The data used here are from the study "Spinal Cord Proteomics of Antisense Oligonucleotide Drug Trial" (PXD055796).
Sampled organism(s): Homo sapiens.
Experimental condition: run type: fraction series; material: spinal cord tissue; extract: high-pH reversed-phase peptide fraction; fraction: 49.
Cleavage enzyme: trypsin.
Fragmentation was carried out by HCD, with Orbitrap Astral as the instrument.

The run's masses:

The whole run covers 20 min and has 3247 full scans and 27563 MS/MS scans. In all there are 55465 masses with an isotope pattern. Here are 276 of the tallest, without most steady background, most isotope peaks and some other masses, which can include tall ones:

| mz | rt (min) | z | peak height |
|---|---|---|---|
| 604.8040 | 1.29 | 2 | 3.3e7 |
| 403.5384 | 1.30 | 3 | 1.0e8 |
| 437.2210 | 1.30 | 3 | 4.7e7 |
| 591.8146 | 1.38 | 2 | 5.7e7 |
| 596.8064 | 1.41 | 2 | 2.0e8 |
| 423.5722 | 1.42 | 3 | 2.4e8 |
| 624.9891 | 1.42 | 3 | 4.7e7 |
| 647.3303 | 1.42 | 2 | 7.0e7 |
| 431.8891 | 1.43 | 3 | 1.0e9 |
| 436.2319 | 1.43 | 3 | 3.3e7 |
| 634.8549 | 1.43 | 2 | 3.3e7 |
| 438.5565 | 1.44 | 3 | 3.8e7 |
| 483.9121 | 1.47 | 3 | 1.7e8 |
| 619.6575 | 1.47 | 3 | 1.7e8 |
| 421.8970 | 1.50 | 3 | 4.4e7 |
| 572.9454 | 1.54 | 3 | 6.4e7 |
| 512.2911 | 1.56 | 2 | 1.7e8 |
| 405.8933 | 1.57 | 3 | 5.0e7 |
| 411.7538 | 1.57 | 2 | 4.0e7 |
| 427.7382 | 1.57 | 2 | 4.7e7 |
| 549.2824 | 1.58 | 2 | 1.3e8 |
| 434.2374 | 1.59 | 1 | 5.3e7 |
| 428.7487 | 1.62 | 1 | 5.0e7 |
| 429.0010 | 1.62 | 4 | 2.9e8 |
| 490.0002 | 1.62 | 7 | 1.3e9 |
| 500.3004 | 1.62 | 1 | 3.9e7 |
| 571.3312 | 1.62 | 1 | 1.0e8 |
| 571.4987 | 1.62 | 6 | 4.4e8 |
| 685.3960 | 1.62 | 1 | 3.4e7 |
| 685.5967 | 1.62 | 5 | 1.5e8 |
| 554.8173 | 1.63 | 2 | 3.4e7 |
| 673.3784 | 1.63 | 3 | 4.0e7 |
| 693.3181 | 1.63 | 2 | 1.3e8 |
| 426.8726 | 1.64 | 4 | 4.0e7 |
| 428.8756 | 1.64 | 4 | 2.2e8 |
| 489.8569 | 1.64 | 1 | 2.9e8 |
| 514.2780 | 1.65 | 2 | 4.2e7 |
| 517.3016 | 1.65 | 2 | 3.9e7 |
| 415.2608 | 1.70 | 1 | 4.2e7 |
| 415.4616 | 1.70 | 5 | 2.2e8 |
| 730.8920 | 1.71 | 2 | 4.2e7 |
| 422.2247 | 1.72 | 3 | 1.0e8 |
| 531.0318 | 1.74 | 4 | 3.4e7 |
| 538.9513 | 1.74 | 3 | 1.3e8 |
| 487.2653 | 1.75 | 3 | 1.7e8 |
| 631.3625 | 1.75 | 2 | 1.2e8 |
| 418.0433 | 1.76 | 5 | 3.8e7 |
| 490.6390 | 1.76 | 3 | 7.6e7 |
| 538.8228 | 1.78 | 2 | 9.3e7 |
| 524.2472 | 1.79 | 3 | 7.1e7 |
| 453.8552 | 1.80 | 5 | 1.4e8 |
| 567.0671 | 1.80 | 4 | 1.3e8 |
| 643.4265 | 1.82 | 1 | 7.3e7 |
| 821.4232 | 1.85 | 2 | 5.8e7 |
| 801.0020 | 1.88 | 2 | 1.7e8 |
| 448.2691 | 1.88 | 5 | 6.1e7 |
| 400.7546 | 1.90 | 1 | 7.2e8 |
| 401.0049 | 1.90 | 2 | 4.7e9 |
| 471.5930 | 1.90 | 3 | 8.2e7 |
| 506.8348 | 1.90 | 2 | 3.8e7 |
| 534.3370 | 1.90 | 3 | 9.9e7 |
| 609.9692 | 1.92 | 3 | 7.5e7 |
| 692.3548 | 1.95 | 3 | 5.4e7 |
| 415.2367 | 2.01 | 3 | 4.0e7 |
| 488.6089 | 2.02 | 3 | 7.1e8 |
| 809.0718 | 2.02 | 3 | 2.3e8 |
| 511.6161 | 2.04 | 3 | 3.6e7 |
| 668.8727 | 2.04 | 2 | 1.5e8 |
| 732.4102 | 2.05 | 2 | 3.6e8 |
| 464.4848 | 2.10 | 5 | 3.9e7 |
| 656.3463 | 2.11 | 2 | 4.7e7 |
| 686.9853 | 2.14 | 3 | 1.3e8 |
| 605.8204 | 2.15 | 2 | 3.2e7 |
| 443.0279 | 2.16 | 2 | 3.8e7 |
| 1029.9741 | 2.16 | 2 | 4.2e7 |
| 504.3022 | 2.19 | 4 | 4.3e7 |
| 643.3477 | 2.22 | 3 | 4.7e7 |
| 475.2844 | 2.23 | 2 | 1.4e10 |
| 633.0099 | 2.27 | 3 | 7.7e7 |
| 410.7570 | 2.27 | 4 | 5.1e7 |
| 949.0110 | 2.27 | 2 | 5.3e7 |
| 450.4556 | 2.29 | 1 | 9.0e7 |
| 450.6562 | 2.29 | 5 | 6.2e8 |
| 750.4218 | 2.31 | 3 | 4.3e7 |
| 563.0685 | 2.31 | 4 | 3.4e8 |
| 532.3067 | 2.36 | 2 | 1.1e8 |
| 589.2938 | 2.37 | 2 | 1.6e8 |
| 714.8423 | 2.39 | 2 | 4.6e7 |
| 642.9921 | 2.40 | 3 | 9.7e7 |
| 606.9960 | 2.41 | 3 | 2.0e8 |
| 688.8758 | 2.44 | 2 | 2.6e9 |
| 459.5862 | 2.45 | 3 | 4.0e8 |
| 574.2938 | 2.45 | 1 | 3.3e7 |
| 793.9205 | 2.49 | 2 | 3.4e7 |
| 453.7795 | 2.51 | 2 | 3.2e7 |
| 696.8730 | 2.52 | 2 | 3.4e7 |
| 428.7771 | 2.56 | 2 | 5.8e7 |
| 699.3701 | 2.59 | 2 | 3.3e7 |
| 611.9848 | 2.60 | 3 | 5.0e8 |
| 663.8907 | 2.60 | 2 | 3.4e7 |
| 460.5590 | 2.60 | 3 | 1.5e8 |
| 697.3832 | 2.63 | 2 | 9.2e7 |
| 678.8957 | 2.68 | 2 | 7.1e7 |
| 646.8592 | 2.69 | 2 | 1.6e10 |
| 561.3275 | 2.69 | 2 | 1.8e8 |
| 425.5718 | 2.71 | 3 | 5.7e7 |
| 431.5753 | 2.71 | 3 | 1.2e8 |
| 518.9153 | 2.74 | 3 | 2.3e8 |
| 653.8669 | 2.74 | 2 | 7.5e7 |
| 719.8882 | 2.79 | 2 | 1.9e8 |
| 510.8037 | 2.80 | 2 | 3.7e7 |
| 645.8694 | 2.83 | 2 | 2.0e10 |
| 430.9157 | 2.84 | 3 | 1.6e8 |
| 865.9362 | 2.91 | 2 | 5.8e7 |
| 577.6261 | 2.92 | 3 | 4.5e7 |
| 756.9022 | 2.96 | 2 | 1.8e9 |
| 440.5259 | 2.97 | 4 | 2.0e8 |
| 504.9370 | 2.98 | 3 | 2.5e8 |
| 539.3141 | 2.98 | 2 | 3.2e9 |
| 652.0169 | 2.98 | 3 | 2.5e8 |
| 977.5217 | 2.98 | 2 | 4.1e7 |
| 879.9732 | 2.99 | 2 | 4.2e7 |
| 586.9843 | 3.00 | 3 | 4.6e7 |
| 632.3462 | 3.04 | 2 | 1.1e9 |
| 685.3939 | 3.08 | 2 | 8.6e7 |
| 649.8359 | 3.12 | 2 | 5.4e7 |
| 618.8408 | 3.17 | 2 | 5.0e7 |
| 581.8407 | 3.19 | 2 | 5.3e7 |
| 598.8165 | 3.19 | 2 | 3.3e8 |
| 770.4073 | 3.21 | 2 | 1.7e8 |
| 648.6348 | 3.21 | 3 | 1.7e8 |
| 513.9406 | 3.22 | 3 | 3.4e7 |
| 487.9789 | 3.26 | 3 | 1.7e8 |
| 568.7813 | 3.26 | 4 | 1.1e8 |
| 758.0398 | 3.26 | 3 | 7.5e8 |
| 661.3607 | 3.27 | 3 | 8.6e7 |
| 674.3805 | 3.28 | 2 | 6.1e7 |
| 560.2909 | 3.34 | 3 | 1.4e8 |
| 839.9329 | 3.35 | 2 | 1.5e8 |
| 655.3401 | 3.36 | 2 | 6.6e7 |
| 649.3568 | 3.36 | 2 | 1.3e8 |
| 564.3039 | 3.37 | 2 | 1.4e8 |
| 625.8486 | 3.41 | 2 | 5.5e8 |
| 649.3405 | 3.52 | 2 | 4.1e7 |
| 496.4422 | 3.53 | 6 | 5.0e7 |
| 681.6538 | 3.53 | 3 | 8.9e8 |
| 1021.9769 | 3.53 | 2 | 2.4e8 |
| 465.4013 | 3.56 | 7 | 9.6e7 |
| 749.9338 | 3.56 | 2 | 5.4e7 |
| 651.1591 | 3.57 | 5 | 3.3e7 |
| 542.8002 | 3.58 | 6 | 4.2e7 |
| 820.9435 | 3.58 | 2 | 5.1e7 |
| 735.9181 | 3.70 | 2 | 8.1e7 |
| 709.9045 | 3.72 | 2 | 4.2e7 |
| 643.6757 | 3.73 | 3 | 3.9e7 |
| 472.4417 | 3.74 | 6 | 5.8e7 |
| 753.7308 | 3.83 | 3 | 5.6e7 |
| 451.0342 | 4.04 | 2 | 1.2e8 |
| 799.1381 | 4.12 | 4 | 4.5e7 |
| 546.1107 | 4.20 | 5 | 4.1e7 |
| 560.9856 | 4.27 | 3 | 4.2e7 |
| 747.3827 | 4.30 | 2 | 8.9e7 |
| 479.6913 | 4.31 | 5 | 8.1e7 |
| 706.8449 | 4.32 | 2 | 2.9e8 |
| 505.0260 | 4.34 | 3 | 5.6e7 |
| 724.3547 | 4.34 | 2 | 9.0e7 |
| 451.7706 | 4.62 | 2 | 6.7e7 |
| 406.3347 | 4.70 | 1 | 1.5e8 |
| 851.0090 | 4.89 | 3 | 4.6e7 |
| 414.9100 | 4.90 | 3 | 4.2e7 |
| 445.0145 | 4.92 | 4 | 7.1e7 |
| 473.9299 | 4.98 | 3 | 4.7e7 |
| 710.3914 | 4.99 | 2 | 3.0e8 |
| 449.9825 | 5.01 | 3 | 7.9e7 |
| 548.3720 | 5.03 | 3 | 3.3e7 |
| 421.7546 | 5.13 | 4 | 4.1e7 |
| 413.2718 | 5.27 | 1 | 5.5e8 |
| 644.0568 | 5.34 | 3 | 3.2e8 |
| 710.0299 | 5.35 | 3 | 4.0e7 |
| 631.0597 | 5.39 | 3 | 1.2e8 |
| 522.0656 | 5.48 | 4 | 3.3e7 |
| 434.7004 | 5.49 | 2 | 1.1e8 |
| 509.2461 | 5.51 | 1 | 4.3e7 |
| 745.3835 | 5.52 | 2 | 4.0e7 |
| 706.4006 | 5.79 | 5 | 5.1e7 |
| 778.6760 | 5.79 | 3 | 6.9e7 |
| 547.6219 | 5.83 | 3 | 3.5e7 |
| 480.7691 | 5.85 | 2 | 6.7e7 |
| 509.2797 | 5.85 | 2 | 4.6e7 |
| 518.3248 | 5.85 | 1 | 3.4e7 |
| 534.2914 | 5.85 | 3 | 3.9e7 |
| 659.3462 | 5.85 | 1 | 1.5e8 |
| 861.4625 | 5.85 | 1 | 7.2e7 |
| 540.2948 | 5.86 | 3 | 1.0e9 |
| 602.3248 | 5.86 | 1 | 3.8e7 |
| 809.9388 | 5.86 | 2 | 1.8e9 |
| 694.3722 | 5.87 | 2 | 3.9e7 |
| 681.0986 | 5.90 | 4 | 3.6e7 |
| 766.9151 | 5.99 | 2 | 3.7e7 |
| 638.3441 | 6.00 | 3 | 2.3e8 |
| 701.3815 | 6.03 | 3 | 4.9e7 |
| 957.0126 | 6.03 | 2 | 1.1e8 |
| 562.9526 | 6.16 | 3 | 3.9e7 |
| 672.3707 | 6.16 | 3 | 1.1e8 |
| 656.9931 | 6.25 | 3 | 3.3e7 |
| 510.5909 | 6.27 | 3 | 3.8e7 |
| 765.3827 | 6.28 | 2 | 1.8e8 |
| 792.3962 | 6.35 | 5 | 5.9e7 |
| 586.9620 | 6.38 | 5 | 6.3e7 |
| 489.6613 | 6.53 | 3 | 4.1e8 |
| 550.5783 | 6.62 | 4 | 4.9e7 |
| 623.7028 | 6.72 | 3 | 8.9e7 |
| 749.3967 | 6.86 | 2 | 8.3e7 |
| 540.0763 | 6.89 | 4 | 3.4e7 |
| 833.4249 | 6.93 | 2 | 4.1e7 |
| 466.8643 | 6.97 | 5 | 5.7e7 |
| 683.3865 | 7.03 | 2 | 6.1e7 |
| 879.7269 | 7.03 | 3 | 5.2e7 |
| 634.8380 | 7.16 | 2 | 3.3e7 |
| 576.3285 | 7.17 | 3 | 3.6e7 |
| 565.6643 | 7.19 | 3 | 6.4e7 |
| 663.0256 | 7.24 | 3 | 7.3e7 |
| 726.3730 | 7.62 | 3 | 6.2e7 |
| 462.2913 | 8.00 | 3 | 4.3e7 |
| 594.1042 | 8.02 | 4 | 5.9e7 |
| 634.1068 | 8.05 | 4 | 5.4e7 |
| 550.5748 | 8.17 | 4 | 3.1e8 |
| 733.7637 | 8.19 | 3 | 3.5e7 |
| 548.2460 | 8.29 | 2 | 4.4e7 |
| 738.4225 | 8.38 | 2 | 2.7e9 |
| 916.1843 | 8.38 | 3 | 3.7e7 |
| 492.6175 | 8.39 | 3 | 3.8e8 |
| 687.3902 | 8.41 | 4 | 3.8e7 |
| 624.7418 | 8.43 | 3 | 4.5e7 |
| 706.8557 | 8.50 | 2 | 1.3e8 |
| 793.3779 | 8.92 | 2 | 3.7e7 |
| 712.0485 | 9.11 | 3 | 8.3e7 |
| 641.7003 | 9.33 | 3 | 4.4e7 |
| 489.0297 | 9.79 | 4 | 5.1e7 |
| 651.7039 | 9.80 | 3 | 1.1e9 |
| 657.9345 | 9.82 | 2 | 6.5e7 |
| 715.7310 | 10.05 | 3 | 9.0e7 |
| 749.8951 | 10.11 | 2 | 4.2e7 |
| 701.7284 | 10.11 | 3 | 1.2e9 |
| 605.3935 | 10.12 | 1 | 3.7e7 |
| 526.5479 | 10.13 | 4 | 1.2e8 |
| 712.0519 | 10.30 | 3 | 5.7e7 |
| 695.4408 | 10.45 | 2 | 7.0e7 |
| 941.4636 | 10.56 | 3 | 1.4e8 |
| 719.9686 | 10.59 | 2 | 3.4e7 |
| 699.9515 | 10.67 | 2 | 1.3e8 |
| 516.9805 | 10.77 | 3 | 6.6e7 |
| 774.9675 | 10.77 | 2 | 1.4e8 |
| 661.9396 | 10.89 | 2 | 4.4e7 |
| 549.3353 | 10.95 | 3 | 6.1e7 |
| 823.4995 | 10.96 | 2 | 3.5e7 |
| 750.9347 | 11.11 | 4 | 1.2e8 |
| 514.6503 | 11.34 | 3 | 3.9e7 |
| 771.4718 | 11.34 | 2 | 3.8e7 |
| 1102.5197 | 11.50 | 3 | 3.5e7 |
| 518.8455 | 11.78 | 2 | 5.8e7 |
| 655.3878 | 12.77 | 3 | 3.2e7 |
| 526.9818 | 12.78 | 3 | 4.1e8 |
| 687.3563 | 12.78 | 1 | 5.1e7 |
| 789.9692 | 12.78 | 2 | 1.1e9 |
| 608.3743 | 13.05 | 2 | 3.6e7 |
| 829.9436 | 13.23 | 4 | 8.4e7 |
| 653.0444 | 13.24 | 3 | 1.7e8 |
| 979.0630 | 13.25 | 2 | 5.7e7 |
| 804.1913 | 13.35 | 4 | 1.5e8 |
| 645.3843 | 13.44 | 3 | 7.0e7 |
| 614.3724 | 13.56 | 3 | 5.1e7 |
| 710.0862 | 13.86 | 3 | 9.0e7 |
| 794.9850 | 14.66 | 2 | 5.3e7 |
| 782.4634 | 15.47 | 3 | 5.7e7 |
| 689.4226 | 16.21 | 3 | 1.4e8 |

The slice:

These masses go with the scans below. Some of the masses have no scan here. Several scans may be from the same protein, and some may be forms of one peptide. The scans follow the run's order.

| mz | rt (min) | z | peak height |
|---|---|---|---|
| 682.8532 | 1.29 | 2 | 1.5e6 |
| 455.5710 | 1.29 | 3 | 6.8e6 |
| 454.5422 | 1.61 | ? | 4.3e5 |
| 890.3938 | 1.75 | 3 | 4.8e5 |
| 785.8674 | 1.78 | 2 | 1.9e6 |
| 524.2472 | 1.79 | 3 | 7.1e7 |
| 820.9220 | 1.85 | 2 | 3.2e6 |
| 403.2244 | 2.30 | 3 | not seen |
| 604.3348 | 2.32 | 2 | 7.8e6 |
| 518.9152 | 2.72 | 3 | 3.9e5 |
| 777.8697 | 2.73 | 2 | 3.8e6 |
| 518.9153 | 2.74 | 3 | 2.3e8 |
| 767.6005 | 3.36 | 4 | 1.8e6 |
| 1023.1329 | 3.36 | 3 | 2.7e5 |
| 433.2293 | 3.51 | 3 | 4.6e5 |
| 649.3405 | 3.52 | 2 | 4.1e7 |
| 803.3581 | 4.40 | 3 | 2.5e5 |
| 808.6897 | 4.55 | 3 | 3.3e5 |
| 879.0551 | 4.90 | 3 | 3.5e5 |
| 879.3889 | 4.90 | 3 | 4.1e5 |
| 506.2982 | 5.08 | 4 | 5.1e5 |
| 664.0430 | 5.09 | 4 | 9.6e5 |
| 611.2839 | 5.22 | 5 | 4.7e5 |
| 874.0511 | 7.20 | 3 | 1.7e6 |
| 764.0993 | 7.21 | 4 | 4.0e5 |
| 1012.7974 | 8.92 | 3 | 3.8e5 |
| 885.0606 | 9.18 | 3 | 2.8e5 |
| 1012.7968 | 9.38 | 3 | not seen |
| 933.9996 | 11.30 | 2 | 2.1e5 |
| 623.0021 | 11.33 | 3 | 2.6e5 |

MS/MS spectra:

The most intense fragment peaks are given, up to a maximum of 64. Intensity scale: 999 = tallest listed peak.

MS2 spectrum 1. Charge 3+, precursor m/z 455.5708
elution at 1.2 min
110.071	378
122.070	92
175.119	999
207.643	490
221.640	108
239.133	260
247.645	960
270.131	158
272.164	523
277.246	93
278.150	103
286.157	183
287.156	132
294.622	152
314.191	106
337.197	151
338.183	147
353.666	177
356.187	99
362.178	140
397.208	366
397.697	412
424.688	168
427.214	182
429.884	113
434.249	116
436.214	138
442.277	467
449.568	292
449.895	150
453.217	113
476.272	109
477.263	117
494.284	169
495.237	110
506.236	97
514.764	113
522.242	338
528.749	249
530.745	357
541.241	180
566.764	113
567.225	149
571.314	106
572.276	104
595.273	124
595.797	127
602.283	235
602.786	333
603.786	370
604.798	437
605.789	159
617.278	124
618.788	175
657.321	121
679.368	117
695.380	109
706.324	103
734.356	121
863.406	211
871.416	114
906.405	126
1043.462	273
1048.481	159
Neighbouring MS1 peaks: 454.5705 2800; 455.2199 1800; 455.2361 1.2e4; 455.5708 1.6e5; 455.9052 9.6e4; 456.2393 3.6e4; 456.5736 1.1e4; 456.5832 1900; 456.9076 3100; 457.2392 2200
First choice: (tmtpro)-HEANDYRR [fairly confident, 95%]
Annotated peaks: 175.119 [y1]; 247.645 [y3²⁺]; 442.277 [b1]; 397.697 [y6²⁺]; 110.071 [Imm-H]; 449.568 [parent-H2O³⁺]; 239.133 [y3-NH3²⁺]; 286.157 [b2²⁺]; 427.214 [b5-H2O²⁺]; 353.666 [y5-NH3²⁺]; 494.284 [y3]; 449.895 [parent-NH3³⁺]; 362.178 [y5²⁺]; 436.214 [b5²⁺]; 595.797 [b7²⁺]; 906.405 [y7-NH3]; 477.263 [y3-NH3]; 871.416 [b5]; 453.217 [y7-H2O²⁺]; 476.272 [y3-H2O]; 221.640 [b1²⁺]; 314.191 [y2-NH3]; 571.314 [b2]; 706.324 [y5-NH3]

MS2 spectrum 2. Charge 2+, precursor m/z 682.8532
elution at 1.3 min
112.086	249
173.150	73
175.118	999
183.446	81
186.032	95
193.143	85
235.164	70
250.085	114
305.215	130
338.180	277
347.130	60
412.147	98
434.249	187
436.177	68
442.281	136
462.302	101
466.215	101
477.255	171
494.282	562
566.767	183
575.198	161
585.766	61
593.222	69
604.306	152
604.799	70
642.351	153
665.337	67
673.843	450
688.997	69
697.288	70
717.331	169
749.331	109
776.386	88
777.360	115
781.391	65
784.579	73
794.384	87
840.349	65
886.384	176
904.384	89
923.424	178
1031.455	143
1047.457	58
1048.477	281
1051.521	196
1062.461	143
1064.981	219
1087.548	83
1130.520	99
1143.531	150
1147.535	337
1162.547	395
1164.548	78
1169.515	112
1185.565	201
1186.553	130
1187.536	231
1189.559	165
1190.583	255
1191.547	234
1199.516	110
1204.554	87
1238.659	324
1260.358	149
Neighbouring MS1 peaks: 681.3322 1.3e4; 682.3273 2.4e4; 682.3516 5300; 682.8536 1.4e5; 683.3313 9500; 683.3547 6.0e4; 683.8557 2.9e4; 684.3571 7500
First choice: (tmtpro)-HEANDYRR [confident, 99%]
Annotated peaks: 175.118 [y1]; 494.282 [y3]; 673.843 [parent-H2O²⁺]; 1190.583 [b7]; 112.086 [Imm-R-NH3]; 923.424 [y7]; 477.255 [y3-NH3]; 642.351 [b3]; 305.215 [intact tag]; 777.360 [y6-NH3]; 794.384 [y6]

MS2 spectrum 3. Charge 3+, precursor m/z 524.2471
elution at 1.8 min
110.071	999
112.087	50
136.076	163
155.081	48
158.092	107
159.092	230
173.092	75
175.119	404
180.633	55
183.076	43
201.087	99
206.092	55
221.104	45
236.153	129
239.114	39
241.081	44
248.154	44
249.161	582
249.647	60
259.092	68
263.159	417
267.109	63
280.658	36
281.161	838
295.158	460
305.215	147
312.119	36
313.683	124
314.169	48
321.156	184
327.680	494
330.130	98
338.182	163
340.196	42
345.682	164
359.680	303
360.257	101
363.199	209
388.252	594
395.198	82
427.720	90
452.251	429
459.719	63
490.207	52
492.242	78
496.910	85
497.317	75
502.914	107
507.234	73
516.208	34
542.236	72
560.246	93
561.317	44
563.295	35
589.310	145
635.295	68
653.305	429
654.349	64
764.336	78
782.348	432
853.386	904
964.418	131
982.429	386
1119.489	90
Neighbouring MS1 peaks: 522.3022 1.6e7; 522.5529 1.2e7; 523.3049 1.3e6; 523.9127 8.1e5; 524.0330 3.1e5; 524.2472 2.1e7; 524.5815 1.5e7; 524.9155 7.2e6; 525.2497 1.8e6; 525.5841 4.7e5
First choice: (tmtpro)-M(ox)HEAEEWYR [confident, 99%]
Annotated peaks: 110.071 [Imm-H]; 853.386 [y6]; 295.158 [b2²⁺]; 782.348 [y5]; 452.251 [b1]; 653.305 [y4]; 175.119 [y1]; 982.429 [y7]; 359.680 [b3²⁺]; 159.092 [Imm-W]; 321.156 [y2-NH3]; 338.182 [y2]; 136.076 [Imm-Y]; 305.215 [intact tag]; 589.310 [b2]; 964.418 [y7-H2O]; 502.914 [parent-CH4SO³⁺]; 158.092 [y1-NH3]; 201.087 [int EA]; 330.130 [int EAE]; 560.246 [y8²⁺]; 1119.489 [y8]; 395.198 [b4²⁺]; 764.336 [y5-H2O]; 173.092 [int EA-CO]; 507.234 [y3-NH3]; 635.295 [y4-H2O]; 259.092 [int EE]; 654.349 [b3-CH4SO]; 267.109 [int HE]; 459.719 [b5²⁺]; 112.087 [Imm-R-NH3]; 241.081 [int EE-H2O]; 561.317 [a2]; 183.076 [int EA-H2O]; 239.114 [int HE-CO]; 312.119 [int EAE-H2O]; 516.208 [int AEEW]

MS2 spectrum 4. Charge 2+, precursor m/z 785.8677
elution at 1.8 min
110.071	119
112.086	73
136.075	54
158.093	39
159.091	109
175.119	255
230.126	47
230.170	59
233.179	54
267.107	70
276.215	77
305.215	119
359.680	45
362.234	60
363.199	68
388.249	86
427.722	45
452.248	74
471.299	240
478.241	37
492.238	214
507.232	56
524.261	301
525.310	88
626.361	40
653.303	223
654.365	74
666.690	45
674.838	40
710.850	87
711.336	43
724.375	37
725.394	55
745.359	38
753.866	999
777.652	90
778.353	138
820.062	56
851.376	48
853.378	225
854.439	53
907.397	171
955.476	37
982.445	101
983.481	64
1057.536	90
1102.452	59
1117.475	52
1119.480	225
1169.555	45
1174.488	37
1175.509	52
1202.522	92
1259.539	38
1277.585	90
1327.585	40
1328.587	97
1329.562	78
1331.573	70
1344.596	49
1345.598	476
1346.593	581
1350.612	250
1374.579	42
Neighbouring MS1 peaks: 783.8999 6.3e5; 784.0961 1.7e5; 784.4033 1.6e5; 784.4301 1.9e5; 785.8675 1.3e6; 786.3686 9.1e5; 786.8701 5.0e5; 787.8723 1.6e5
The same neutral mass as scan 3, at another charge and at about the same time. Shared peaks include scan 3's b1, y1, y4, y6 and y8.
First choice: (tmtpro)-M(ox)HEAEEWYR [confident, 99%]
Annotated peaks: 753.866 [parent-CH4SO²⁺]; 524.261 [y3]; 175.119 [y1]; 1119.480 [y8]; 853.378 [y6]; 653.303 [y4]; 305.215 [intact tag]; 110.071 [Imm-H]; 159.091 [Imm-W]; 525.310 [b2-CH4SO]; 452.248 [b1]; 112.086 [Imm-R-NH3]; 1102.452 [y8-NH3]; 507.232 [y3-NH3]; 725.394 [b4-CH4SO]; 136.075 [Imm-Y]; 1169.555 [b7-CH4SO]; 158.093 [y1-NH3]

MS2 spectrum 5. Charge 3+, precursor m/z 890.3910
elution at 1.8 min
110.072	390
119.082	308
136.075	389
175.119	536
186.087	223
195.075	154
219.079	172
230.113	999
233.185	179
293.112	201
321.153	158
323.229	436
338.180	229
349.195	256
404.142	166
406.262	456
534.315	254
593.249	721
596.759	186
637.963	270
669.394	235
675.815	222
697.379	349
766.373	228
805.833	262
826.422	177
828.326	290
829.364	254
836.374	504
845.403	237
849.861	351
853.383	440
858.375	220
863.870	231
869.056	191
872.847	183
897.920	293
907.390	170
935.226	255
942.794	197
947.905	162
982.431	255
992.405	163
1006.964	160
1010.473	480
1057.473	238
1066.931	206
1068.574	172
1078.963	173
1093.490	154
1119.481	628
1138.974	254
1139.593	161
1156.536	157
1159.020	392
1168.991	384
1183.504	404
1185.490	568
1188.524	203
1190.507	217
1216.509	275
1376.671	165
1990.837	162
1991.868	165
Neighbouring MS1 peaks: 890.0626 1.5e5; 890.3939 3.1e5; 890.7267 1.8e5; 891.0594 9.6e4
Compared with scan 4, the neutral mass is about 1098.43 Da heavier. The two peak together, so the shorter may have broken off the longer in the ion source. Recurring here: scan 4's y1, y6 and y8.
First choice: (tmtpro)-TQYEAM(ox)ASSNM(ox)HEAEEWYR [confident, 99%]
Annotated peaks: 1119.481 [y8]; 175.119 [y1]; 406.262 [b1]; 853.383 [y6]; 110.072 [Imm-H]; 136.075 [Imm-Y]; 697.379 [b3]; 982.431 [y7]; 534.315 [b2]; 669.394 [a3]; 338.180 [y2]; 869.056 [parent-CH4SO³⁺]; 826.422 [b4]; 321.153 [y2-NH3]

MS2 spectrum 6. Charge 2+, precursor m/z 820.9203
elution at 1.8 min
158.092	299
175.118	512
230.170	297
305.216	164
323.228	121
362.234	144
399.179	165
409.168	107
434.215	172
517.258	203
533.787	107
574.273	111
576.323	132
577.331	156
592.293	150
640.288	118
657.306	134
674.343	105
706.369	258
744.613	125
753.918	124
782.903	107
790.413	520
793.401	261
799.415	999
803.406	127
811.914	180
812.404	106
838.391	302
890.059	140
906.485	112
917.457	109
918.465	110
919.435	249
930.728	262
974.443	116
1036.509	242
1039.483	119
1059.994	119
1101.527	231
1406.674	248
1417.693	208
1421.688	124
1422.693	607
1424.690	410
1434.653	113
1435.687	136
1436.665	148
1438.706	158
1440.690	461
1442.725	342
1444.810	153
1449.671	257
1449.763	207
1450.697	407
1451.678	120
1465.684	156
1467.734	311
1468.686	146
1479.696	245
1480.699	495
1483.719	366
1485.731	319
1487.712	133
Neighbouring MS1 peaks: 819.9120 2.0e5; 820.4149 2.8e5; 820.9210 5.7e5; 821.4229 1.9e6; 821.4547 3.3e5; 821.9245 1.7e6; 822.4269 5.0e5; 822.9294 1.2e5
First choice: (tmtpro)-GTNESLERQM(ox)R [confident, 99%]
Annotated peaks: 175.118 [y1]; 158.092 [y1-NH3]; 793.401 [b5]; 706.369 [b4]; 811.914 [parent-H2O²⁺]; 305.216 [intact tag]; 577.331 [b3]; 362.234 [b1]; 906.485 [b6]; 918.465 [y7-H2O+i]; 917.457 [y7-H2O]; 812.404 [parent-NH3²⁺]

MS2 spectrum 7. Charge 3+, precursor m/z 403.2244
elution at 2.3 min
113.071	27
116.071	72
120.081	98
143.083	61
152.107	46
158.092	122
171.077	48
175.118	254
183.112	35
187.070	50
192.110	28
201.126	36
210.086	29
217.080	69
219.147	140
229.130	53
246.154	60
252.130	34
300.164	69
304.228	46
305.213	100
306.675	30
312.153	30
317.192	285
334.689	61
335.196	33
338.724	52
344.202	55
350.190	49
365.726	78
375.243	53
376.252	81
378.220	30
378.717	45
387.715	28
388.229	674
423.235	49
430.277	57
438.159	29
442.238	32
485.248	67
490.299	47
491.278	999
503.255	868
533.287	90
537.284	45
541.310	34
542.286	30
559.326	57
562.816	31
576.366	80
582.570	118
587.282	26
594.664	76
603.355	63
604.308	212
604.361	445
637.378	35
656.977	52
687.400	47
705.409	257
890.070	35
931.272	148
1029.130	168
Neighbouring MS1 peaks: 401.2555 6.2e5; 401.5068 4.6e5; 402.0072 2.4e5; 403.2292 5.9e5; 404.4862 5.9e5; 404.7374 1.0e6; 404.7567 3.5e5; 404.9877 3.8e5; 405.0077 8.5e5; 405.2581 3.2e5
First choice: (tmtpro)-ADLTDAAAR [confident, 99%]
Annotated peaks: 491.278 [b2]; 503.255 [y5]; 388.229 [y4]; 604.361 [b3]; 317.192 [y3]; 705.409 [b4]; 175.118 [y1]; 604.308 [y6]; 158.092 [y1-NH3]; 305.213 [intact tag]; 376.252 [b1]; 576.366 [a3]; 217.080 [int TD]; 300.164 [y3-NH3]; 485.248 [y5-H2O]; 143.083 [int AA]; 246.154 [y2]; 229.130 [y2-NH3]; 187.070 [int DA]; 350.190 [y7-H2O²⁺]; 687.400 [b4-H2O]; 252.130 [y5²⁺]; 587.282 [y6-NH3]

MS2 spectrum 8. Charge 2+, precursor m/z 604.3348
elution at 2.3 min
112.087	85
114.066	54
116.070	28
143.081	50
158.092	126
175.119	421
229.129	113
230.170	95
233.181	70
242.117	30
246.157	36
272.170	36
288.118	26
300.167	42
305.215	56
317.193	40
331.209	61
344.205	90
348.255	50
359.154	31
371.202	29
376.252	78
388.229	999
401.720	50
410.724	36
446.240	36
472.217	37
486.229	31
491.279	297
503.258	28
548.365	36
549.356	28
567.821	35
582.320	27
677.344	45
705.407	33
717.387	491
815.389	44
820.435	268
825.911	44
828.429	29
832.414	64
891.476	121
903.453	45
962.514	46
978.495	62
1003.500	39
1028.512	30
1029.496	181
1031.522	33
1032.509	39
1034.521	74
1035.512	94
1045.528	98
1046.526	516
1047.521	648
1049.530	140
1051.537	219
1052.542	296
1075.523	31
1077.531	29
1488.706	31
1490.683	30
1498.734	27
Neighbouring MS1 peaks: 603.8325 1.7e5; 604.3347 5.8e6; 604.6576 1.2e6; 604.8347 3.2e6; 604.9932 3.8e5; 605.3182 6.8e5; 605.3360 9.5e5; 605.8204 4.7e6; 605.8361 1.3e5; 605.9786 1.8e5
Same neutral mass as scan 7, in a different charge state and at about the same time. Shared peaks include that scan's b1, b2, b4, y1, y2, y3, y4 and y5.
First choice: (tmtpro)-ADLTDAAAR [confident, 99%]
Annotated peaks: 388.229 [y4]; 717.387 [y7]; 175.119 [y1]; 491.279 [b2]; 820.435 [b5]; 158.092 [y1-NH3]; 891.476 [b6]; 229.129 [y2-NH3]; 112.087 [Imm-R-NH3]; 376.252 [b1]; 832.414 [y8]; 305.215 [intact tag]; 143.081 [int AA]; 348.255 [a1]; 962.514 [b7]; 815.389 [y8-NH3]; 300.167 [y3-NH3]; 317.193 [y3]; 246.157 [y2]; 705.407 [b4]; 486.229 [y5-NH3]; 359.154 [int TDAA]; 371.202 [y4-NH3]; 503.258 [y5]; 288.118 [int TDA]

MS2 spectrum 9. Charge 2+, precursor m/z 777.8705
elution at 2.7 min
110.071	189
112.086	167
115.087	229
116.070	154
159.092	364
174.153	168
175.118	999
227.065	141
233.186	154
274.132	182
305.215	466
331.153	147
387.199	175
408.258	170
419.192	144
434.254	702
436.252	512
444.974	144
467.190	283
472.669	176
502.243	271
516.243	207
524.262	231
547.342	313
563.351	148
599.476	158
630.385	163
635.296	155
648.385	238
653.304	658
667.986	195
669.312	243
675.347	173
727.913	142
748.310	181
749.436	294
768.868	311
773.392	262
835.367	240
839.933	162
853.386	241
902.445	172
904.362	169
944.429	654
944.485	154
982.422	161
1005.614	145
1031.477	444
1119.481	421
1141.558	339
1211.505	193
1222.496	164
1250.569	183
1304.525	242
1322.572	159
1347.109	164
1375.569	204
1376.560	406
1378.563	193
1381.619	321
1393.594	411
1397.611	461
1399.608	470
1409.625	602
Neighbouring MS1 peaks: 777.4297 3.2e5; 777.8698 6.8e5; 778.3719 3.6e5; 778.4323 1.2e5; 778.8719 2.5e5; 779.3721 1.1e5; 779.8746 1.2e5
Compared with scan 3, this peptide measures about 15.99 Da lighter. Shared peaks include scan 3's y1, y4, y6, y7 and y8. Shifted by that mass, divided by the ion's charge: that scan's b1 to 436.252, b4²⁺ to 387.199.
First choice: (tmtpro)-MHEAEEWYR [confident, 99%]
Annotated peaks: 175.118 [y1]; 653.304 [y4]; 436.252 [b1]; 305.215 [intact tag]; 1031.477 [b6]; 1119.481 [y8]; 159.092 [Imm-W]; 768.868 [parent-H2O²⁺]; 467.190 [int HEAE]; 773.392 [b4]; 853.386 [y6]; 835.367 [y6-H2O]; 524.262 [y3]; 516.243 [b6²⁺]; 110.071 [Imm-H]; 387.199 [b4²⁺]; 902.445 [b5]; 408.258 [a1]; 112.086 [Imm-R-NH3]; 982.422 [y7]; 635.296 [y4-H2O]

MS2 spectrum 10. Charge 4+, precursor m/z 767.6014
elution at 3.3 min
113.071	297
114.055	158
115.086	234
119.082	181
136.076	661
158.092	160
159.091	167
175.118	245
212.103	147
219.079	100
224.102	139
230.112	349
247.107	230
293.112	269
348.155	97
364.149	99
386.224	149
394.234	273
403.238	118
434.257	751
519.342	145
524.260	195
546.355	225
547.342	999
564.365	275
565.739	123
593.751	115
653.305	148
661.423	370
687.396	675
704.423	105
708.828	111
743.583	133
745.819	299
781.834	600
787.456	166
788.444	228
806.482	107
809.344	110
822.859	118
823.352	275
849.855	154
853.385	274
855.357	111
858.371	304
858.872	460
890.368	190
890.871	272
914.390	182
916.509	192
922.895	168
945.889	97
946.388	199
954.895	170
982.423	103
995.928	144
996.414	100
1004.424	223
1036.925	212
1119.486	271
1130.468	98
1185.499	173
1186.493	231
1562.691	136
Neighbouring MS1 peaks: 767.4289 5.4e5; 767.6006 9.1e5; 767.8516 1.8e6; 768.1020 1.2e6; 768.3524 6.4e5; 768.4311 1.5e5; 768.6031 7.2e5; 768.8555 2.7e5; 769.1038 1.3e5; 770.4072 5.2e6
Relative to scan 5, the neutral mass is about 398.23 Da heavier. The peaks in common include that scan's y1, y6, y7 and y8.
First choice: (tmtpro)-EIRTQYEAM(ox)ASSNM(ox)HEAEEWYR [fairly confident, 90%]
Annotated peaks: 547.342 [b2]; 434.257 [b1]; 136.076 [Imm-Y]; 853.385 [y6]; 394.234 [b4-NH3²⁺]; 1119.486 [y8]; 175.118 [y1]; 524.260 [y3]; 159.091 [Imm-W]; 787.456 [b4-NH3]; 158.092 [y1-NH3]; 653.305 [y4]; 519.342 [a2]; 982.423 [y7]; 364.149 [int YEA]

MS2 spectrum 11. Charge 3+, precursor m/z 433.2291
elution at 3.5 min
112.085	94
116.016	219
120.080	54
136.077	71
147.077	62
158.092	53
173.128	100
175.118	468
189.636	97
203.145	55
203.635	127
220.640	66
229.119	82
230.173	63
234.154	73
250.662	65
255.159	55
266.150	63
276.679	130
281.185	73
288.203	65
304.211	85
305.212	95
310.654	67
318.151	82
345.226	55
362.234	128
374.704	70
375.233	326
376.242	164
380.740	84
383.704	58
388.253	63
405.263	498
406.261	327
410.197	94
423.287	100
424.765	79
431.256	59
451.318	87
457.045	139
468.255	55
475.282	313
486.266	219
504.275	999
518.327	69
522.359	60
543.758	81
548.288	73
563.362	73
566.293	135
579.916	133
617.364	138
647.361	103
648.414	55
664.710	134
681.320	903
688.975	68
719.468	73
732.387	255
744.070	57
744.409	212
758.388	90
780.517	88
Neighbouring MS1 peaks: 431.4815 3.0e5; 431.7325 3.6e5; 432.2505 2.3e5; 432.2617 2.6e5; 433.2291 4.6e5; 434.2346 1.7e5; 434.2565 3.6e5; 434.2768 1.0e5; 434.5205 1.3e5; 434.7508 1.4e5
First choice: (tmtpro)-TC(cam)DLESLR [confident, 99%]
Annotated peaks: 504.275 [y4]; 681.320 [b3]; 175.118 [y1]; 406.261 [b1]; 375.233 [y3]; 732.387 [y6]; 486.266 [y4-H2O]; 617.364 [y5]; 566.293 [b2]; 305.212 [intact tag]; 229.119 [int DL]; 548.288 [b2-H2O]; 288.203 [y2]; 158.092 [y1-NH3]

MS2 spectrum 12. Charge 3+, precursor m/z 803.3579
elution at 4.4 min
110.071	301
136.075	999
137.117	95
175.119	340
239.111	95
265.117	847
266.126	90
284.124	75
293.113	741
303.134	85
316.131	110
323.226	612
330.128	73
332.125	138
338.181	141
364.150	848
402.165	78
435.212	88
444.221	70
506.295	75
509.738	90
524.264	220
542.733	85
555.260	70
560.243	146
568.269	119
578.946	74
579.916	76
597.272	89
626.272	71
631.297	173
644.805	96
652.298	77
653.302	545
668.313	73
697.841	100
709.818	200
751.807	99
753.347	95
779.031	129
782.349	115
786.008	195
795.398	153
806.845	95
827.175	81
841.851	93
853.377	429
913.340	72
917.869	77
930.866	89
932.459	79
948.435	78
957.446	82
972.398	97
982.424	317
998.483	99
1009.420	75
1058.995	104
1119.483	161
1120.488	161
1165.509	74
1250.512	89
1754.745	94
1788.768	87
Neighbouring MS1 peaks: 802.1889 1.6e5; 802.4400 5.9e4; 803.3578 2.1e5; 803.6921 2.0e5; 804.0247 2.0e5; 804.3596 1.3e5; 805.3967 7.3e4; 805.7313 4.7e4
Compared with scan 9, this peptide measures about 853.33 Da heavier. Shared peaks include scan 9's y1, y3, y4, y6, y7 and y8.
First choice: (tmtpro)-YEAMASSNMHEAEEWYR [confident, 99%]
Annotated peaks: 136.075 [Imm-Y]; 653.302 [y4]; 853.377 [y6]; 175.119 [y1]; 982.424 [y7]; 110.071 [Imm-H]; 524.264 [y3]; 1119.483 [y8]; 1120.488 [y8+i]; 560.243 [y8²⁺]; 338.181 [y2]; 332.125 [int EAM]; 782.349 [y5]; 1250.512 [y9]; 330.128 [int EAE]

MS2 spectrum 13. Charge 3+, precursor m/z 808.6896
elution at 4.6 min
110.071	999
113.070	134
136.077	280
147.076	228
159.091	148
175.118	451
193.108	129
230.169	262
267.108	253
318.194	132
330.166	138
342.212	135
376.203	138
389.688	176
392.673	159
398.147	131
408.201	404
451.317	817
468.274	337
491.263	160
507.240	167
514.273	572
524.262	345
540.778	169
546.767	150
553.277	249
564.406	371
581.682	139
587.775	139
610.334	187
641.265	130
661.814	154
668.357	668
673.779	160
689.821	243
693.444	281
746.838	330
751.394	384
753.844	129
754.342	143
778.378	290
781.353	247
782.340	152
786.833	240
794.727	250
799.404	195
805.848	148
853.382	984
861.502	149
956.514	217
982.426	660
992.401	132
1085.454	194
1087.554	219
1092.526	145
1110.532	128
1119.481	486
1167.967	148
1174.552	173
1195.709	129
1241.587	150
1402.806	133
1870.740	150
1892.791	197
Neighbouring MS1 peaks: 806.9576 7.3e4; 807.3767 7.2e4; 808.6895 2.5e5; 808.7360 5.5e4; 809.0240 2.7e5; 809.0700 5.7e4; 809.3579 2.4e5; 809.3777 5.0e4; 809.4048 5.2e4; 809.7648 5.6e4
Relative to scan 12, the neutral mass is about 16.00 Da heavier. The peaks in common include scan 12's y1, y3, y5, y6, y7 and y8.
First choice: (tmtpro)-YEAM(ox)ASSNMHEAEEWYR [fairly confident, 90%]; else (tmtpro)-YEAMASSNM(ox)HEAEEWYR [doubtful, 10%]
Annotated peaks for the leading candidate: 110.071 [Imm-H]; 853.382 [y6]; 668.357 [b3]; 982.426 [y7]; 1119.481 [y8]; 175.118 [y1]; 751.394 [b4-CH4SO]; 524.262 [y3]; 468.274 [b1]; 136.077 [Imm-Y]; 1892.791 [y16-CH4SO]; 507.240 [y3-NH3]; 673.779 [y10-H2O²⁺]; 782.340 [y5]; 159.091 [Imm-W]; 398.147 [int MHE]; 1110.532 [b8-CH4SO]

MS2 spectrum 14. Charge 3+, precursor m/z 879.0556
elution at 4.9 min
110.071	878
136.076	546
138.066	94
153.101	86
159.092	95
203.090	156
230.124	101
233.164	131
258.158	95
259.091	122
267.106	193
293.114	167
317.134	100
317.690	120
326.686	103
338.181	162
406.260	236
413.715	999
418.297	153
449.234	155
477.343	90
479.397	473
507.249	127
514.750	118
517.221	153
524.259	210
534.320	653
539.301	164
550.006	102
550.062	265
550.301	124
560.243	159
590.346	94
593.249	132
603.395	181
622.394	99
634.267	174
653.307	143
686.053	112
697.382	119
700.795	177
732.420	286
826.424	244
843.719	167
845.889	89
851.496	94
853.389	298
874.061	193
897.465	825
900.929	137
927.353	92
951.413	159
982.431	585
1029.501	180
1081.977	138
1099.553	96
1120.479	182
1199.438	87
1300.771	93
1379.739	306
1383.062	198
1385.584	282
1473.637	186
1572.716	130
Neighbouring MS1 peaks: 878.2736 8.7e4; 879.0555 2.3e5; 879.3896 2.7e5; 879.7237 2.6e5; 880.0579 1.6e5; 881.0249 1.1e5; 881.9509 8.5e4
First choice: (tmtpro)-TQYEAMASS(-h2o)NM(ox)HEAEEWYR [tentative, 45%]; else (tmtpro)-TQYEAMAS(-h2o)SNM(ox)HEAEEWYR [tentative, 45%]
Annotated peaks for the leading candidate: 110.071 [Imm-H]; 897.465 [b5]; 534.320 [b2]; 982.431 [y7]; 136.076 [Imm-Y]; 853.389 [y6]; 1385.584 [y11-CH4SO]; 826.424 [b4]; 406.260 [b1]; 524.259 [y3]; 338.181 [y2]; 560.243 [y8²⁺]; 653.307 [y4]; 697.382 [b3]; 1099.553 [b7]; 159.092 [Imm-W]

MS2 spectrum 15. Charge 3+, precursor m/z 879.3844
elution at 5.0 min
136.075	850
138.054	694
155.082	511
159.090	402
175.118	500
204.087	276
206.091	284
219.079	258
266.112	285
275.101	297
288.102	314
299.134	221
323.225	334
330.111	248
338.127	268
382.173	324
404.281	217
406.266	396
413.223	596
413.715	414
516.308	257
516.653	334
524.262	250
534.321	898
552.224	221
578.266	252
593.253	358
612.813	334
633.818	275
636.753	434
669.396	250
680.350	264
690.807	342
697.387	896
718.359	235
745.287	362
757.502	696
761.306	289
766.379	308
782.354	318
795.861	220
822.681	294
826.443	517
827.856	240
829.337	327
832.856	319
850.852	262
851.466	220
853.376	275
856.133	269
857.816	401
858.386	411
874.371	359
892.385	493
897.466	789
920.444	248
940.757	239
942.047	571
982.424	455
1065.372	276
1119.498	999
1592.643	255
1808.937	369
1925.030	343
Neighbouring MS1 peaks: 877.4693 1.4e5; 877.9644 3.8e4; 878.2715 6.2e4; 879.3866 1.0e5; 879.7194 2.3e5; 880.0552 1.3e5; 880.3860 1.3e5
Compared with scan 5, this peptide measures about 33.02 Da lighter. Shared peaks include scan 5's b1, b2, b3, y1, y6, y7 and y8.
First choice: (tmtpro)-TQYEAM(ox)ASSN(-nh3)MHEAEEWYR [leaning, 70%]
Annotated peaks: 1119.498 [y8]; 534.321 [b2]; 697.387 [b3]; 136.075 [Imm-Y]; 897.466 [b5]; 826.443 [b4]; 175.118 [y1]; 892.385 [b13²⁺]; 982.424 [y7]; 159.090 [Imm-W]; 406.266 [b1]; 782.354 [y5]; 761.306 [y12²⁺]; 853.376 [y6]; 680.350 [b3-NH3]; 516.308 [b2-H2O]; 1592.643 [y13]; 524.262 [y3]; 669.396 [a3]; 827.856 [b12²⁺]

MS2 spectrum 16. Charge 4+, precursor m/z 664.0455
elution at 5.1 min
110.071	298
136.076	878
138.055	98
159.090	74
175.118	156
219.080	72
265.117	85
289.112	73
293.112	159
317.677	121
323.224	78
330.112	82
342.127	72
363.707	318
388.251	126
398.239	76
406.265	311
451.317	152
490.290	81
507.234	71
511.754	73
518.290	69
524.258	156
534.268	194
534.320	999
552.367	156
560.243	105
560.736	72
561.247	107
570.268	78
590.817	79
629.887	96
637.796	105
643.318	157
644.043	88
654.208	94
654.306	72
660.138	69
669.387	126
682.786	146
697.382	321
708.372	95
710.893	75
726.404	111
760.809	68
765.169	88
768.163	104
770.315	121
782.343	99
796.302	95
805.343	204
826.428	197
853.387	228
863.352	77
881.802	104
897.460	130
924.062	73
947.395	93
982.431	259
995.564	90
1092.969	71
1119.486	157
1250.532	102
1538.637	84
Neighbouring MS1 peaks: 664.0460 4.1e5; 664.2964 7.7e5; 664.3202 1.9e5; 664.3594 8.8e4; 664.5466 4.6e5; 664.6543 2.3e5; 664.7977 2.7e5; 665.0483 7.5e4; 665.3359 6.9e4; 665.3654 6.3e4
Compared with scan 5, this peptide measures about 16.00 Da lighter. The peaks in common include scan 5's b1, b2, b3, b4, y1, y6, y7 and y8.
First choice: (tmtpro)-TQYEAM(ox)ASSNMHEAEEWYR [confident, 99%]
Annotated peaks: 534.320 [b2]; 136.076 [Imm-Y]; 697.382 [b3]; 406.265 [b1]; 110.071 [Imm-H]; 982.431 [y7]; 853.387 [y6]; 805.343 [y13²⁺]; 826.428 [b4]; 293.112 [int YE]; 1119.486 [y8]; 175.118 [y1]; 524.258 [y3]; 682.786 [y10²⁺]; 897.460 [b5]; 669.387 [a3]; 560.243 [y8²⁺]; 1250.532 [y9]; 782.343 [y5]; 265.117 [int YE-CO]; 1538.637 [y12]; 159.090 [Imm-W]; 289.112 [int SSN]; 219.080 [int AM(ox)]; 507.234 [y3-NH3]; 760.809 [y12-H2O²⁺]

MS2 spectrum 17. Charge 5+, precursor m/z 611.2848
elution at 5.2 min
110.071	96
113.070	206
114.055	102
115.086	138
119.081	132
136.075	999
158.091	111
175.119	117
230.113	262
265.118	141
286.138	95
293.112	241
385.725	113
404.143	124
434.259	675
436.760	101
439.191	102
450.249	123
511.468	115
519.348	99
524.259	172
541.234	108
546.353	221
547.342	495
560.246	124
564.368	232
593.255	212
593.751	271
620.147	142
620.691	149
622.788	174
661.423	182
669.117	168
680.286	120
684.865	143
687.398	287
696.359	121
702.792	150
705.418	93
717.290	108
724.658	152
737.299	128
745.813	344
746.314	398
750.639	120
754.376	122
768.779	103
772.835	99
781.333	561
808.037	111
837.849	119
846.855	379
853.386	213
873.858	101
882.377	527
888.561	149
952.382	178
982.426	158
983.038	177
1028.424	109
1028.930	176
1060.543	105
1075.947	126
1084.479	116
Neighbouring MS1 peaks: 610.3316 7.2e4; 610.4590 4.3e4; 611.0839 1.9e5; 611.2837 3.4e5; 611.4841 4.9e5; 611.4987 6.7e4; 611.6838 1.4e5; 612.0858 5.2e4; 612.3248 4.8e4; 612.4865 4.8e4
First choice: (tmtpro)-EIRTQYEAMASSNM(ox)HEAEEWYR picked at isotope +1 [tentative, 40%]; else (tmtpro)-EIRTQYEAM(ox)ASSNMHEAEEWYR picked at isotope +1 [doubtful, 35%]
Annotated peaks for the leading candidate: 136.075 [Imm-Y]; 434.259 [b1]; 547.342 [b2]; 853.386 [y6]; 524.259 [y3]; 982.426 [y7]; 560.246 [y8²⁺]; 175.119 [y1]; 158.091 [y1-NH3]; 519.348 [a2]; 110.071 [Imm-H]

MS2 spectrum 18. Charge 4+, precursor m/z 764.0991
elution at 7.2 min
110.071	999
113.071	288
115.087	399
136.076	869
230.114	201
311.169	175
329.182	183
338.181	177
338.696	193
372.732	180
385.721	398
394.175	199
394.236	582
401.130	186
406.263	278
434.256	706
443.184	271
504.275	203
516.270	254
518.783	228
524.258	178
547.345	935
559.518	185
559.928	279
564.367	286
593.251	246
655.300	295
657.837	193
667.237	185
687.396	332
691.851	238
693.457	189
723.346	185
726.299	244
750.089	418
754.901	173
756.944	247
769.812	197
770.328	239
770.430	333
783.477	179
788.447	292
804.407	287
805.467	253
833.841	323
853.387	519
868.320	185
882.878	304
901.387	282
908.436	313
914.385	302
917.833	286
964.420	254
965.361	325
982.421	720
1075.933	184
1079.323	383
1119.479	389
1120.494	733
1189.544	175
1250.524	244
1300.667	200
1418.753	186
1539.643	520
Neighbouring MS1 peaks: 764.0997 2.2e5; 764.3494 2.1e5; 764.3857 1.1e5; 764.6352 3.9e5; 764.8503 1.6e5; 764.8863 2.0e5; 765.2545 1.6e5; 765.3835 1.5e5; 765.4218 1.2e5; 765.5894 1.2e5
First choice: (tmtpro)-EIRTQ(deam)YEAM(ox)ASSNMHEAEEWYR picked at isotope +1 [leaning, 75%]; else (tmtpro)-EIRTQYEAM(ox)ASSN(deam)MHEAEEWYR picked at isotope +1 [doubtful, 10%]
Annotated peaks for the leading candidate: 110.071 [Imm-H]; 547.345 [b2]; 136.076 [Imm-Y]; 982.421 [y7]; 434.256 [b1]; 394.236 [b4-NH3²⁺]; 853.387 [y6]; 1119.479 [y8]; 914.385 [y15²⁺]; 406.263 [a1]; 964.420 [y7-H2O]; 726.299 [y11²⁺]; 1250.524 [y9]; 769.812 [y12²⁺]; 524.258 [y3]; 338.181 [y2]

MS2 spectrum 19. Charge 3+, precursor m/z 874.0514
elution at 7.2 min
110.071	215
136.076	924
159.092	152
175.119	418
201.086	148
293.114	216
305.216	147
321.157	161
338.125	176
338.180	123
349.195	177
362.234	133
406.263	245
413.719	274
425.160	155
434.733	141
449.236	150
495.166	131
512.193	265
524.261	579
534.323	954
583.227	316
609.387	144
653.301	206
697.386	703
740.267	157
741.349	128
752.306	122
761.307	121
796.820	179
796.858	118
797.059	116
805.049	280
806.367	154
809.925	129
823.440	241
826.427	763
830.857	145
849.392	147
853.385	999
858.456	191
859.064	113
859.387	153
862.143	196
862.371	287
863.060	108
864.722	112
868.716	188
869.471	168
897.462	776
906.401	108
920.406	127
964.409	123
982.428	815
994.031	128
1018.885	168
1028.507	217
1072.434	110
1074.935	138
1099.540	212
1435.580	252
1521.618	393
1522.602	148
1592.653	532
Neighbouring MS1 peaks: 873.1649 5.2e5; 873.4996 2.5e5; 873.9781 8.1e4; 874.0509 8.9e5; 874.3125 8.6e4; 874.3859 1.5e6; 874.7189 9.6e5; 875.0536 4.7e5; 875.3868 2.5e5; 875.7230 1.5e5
Relative to scan 16, this peptide measures about 33.02 Da lighter. Recurring here: scan 16's b2, b3, b4, b5, y1, y3, y6 and y7.
First choice: (tmtpro)-TQYEAMASSN(-nh3)MHEAEEWYR [leaning, 70%]
Annotated peaks: 853.385 [y6]; 534.323 [b2]; 136.076 [Imm-Y]; 982.428 [y7]; 897.462 [b5]; 826.427 [b4]; 697.386 [b3]; 524.261 [y3]; 1592.653 [y13]; 175.119 [y1]; 1521.618 [y12]; 406.263 [b1]; 1028.507 [b6]; 293.114 [int YE]; 110.071 [Imm-H]; 1099.540 [b7]; 653.301 [y4]; 796.820 [y13²⁺]; 869.471 [a5]; 321.157 [y2-NH3]; 159.092 [Imm-W]; 201.086 [int EA]; 305.216 [intact tag]; 495.166 [int N(-nh3)MHE]; 338.180 [y2]; 964.409 [y7-H2O]; 752.306 [y12-H2O²⁺]; 761.307 [y12²⁺]

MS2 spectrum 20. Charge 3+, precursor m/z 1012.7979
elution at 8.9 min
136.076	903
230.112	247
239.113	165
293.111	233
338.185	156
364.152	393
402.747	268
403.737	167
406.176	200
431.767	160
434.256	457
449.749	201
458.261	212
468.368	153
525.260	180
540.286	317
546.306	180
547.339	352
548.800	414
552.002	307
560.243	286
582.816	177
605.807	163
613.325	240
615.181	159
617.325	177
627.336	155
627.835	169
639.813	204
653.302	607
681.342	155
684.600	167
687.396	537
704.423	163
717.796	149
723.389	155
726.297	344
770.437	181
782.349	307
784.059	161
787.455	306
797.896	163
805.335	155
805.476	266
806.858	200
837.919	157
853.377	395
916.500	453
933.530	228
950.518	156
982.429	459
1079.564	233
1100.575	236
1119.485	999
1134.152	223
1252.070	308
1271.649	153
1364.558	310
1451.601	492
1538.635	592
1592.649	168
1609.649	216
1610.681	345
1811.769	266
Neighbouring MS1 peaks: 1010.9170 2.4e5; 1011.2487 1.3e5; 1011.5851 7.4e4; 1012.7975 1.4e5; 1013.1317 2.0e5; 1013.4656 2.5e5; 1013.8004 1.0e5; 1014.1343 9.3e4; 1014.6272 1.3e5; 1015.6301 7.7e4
Relative to scan 10, the neutral mass is about 31.00 Da lighter. Recurring here: scan 10's b1, b2, y4, y6, y7 and y8.
First choice: (tmtpro)-EIR(cit)TQYEAMASSNMHEAEEWYR [fairly confident, 90%]
Annotated peaks: 1119.485 [y8]; 136.076 [Imm-Y]; 653.302 [y4]; 1538.635 [y12]; 687.396 [b3-NH3]; 1451.601 [y11]; 982.429 [y7]; 434.256 [b1]; 916.500 [b5-NH3]; 548.800 [b6²⁺]; 853.377 [y6]; 364.152 [int YEA]; 547.339 [b2]; 726.297 [y11²⁺]; 540.286 [b6-NH3²⁺]; 1364.558 [y10]; 782.349 [y5]; 787.455 [b4-H2O]; 560.243 [y8²⁺]; 1811.769 [y15]; 805.476 [b4]; 230.112 [int TQ]; 613.325 [b7²⁺]; 1079.564 [b6-NH3]; 293.111 [int YE]; 933.530 [b5]; 1609.649 [y13]; 458.261 [b5-H2O²⁺]; 1592.649 [y13-NH3]; 704.423 [b3]; 338.185 [y2]; 805.335 [y13²⁺]; 717.796 [y11-NH3²⁺]

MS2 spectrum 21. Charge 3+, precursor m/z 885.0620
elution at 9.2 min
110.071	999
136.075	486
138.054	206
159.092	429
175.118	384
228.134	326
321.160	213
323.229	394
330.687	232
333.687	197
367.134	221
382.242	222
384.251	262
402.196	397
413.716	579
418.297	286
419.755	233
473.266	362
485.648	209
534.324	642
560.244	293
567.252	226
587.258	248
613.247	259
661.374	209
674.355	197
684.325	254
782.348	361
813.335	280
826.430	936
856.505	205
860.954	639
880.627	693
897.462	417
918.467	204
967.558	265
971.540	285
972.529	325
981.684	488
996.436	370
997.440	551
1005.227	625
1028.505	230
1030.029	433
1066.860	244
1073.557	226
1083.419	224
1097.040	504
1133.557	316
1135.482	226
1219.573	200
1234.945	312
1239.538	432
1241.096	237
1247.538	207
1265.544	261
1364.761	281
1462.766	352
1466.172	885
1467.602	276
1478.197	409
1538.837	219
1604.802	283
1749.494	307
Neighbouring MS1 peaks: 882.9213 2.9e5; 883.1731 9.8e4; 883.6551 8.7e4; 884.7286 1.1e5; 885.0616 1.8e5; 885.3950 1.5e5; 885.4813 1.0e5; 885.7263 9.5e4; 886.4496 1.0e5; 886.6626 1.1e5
Same neutral mass as scan 16, at another charge, but 4 min later. A modification may sit on another residue here, which would move the fragments between the two sites. Shared peaks include scan 16's b2, b4, b5, y1, y5 and y8²⁺.
First choice: (tmtpro)-TQYEAMASSNM(ox)HEAEEWYR [fairly confident, 90%]
Annotated peaks: 110.071 [Imm-H]; 826.430 [b4]; 534.324 [b2]; 136.075 [Imm-Y]; 159.092 [Imm-W]; 897.462 [b5]; 175.118 [y1]; 782.348 [y5]; 560.244 [y8²⁺]; 813.335 [y13²⁺]; 1467.602 [y11]; 1028.505 [b6]; 321.160 [y2-NH3]

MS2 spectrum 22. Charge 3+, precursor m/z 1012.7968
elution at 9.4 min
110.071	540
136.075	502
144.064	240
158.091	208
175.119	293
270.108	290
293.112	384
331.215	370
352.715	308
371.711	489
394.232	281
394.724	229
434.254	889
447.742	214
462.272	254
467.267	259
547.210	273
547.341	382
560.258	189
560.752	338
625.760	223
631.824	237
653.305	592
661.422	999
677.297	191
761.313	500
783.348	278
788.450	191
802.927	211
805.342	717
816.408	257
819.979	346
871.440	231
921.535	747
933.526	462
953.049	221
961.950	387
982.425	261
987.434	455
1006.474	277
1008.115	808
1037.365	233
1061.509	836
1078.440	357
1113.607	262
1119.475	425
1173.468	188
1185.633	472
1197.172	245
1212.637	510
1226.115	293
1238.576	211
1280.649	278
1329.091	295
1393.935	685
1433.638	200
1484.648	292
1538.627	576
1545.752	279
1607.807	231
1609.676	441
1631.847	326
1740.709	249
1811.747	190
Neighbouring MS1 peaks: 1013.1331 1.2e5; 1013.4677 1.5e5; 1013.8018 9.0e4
Same precursor as scan 20. Shared peaks include that scan's b5, y4, y7, y8, y12, y13, y13²⁺ and y15.
First choice: (tmtpro)-EIR(cit)TQYEAMASSNMHEAEEWYR [fairly confident, 90%]
Annotated peaks: 434.254 [b1]; 805.342 [y13²⁺]; 653.305 [y4]; 1538.627 [y12]; 110.071 [Imm-H]; 136.075 [Imm-Y]; 761.313 [y12-NH3²⁺]; 933.526 [b5]; 1609.676 [y13]; 1119.475 [y8]; 547.341 [b2]; 352.715 [b3²⁺]; 175.119 [y1]; 394.232 [b4-H2O²⁺]; 982.425 [y7]; 467.267 [b5²⁺]; 1740.709 [y14]; 394.724 [b4-NH3²⁺]; 625.760 [y9²⁺]; 158.091 [y1-NH3]; 788.450 [b4-NH3]; 1811.747 [y15]

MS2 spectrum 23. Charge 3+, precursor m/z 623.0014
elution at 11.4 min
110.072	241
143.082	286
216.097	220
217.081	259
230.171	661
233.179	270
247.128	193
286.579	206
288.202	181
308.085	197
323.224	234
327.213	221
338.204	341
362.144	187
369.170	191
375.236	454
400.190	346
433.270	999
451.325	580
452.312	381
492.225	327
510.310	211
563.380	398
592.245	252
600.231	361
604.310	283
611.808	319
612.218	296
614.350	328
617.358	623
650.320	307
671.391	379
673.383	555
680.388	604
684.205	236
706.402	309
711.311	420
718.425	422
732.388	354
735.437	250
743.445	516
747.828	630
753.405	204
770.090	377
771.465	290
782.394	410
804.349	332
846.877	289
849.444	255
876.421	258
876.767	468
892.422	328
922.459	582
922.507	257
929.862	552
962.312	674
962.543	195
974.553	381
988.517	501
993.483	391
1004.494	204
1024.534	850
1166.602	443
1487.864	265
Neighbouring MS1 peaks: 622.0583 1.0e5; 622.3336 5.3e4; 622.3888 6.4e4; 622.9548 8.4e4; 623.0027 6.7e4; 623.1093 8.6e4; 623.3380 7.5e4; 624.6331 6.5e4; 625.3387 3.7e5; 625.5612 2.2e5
Against scan 11, the neutral mass is about 569.32 Da heavier. Shared peaks include scan 11's y2, y3, y5 and y6.
First choice: (tmtpro)-QLQSLTC(cam)DLESLR [confident, 99%]
Annotated peaks: 433.270 [b1]; 617.358 [y5]; 743.445 [b4-H2O]; 375.236 [y3]; 993.483 [y8]; 732.388 [y6]; 892.422 [y7]; 288.202 [y2]

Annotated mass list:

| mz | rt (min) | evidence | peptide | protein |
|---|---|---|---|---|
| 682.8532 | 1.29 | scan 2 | (tmtpro)-HEANDYRR | GFAP |
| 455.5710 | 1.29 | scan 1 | (tmtpro)-HEANDYRR | GFAP |
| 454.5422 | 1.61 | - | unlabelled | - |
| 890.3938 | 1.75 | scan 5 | (tmtpro)-TQYEAM(ox)ASSNM(ox)HEAEEWYR | GFAP |
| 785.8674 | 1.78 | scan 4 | (tmtpro)-M(ox)HEAEEWYR | GFAP |
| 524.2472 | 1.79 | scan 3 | (tmtpro)-M(ox)HEAEEWYR | GFAP |
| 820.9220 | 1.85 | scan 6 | (tmtpro)-GTNESLERQM(ox)R | GFAP (or a close relative) |
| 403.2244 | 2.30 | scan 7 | (tmtpro)-ADLTDAAAR | GFAP |
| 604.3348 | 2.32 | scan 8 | (tmtpro)-ADLTDAAAR | GFAP |
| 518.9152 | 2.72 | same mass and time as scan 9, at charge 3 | (tmtpro)-MHEAEEWYR | GFAP |
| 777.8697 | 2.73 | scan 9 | (tmtpro)-MHEAEEWYR | GFAP |
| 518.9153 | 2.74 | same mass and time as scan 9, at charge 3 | (tmtpro)-MHEAEEWYR | GFAP |
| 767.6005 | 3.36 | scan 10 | (tmtpro)-EIRTQYEAM(ox)ASSNM(ox)HEAEEWYR | GFAP |
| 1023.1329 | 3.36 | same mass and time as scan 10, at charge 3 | (tmtpro)-EIRTQYEAM(ox)ASSNM(ox)HEAEEWYR | GFAP |
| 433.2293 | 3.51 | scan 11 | (tmtpro)-TC(cam)DLESLR | GFAP |
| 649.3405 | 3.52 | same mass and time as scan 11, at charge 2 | (tmtpro)-TC(cam)DLESLR | GFAP |
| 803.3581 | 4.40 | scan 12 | (tmtpro)-YEAMASSNMHEAEEWYR | GFAP |
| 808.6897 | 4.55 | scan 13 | (tmtpro)-YEAM(ox)ASSNMHEAEEWYR (site uncertain) | GFAP |
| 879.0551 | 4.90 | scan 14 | (tmtpro)-TQYEAMASS(-h2o)NM(ox)HEAEEWYR (site uncertain) | GFAP |
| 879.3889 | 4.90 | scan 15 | (tmtpro)-TQYEAM(ox)ASSN(-nh3)MHEAEEWYR (uncertain) | GFAP, if the peptide is right |
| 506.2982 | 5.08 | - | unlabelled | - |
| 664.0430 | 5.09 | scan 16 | (tmtpro)-TQYEAM(ox)ASSNMHEAEEWYR | GFAP |
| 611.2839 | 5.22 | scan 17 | (tmtpro)-EIRTQYEAMASSNM(ox)HEAEEWYR picked at isotope +1 (only a guess) | GFAP, if the peptide is right |
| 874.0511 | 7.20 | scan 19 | (tmtpro)-TQYEAMASSN(-nh3)MHEAEEWYR (uncertain) | GFAP, if the peptide is right |
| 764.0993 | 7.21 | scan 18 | (tmtpro)-EIRTQ(deam)YEAM(ox)ASSNMHEAEEWYR picked at isotope +1 (uncertain) | GFAP |
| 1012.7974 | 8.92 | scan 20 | (tmtpro)-EIR(cit)TQYEAMASSNMHEAEEWYR | GFAP |
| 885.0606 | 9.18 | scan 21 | (tmtpro)-TQYEAMASSNM(ox)HEAEEWYR | GFAP |
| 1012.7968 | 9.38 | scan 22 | (tmtpro)-EIR(cit)TQYEAMASSNMHEAEEWYR | GFAP |
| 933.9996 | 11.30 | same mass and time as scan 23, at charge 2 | (tmtpro)-QLQSLTC(cam)DLESLR | GFAP |
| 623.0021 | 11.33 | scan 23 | (tmtpro)-QLQSLTC(cam)DLESLR | GFAP |

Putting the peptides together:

- Scans 1, 2, 3, 4, 5, 6, 7, 8, 9, 10, 11, 12, 13, 14, 16, 18, 20, 21, 22 and 23: 9 peptides of Glial fibrillary acidic protein (GFAP, P14136). These scans cover residues 237-258, 262-270 and 280-311 of its 432 residues. 1 of the peptides could also come from a close relative. Scans 15, 17 and 19 may belong here too.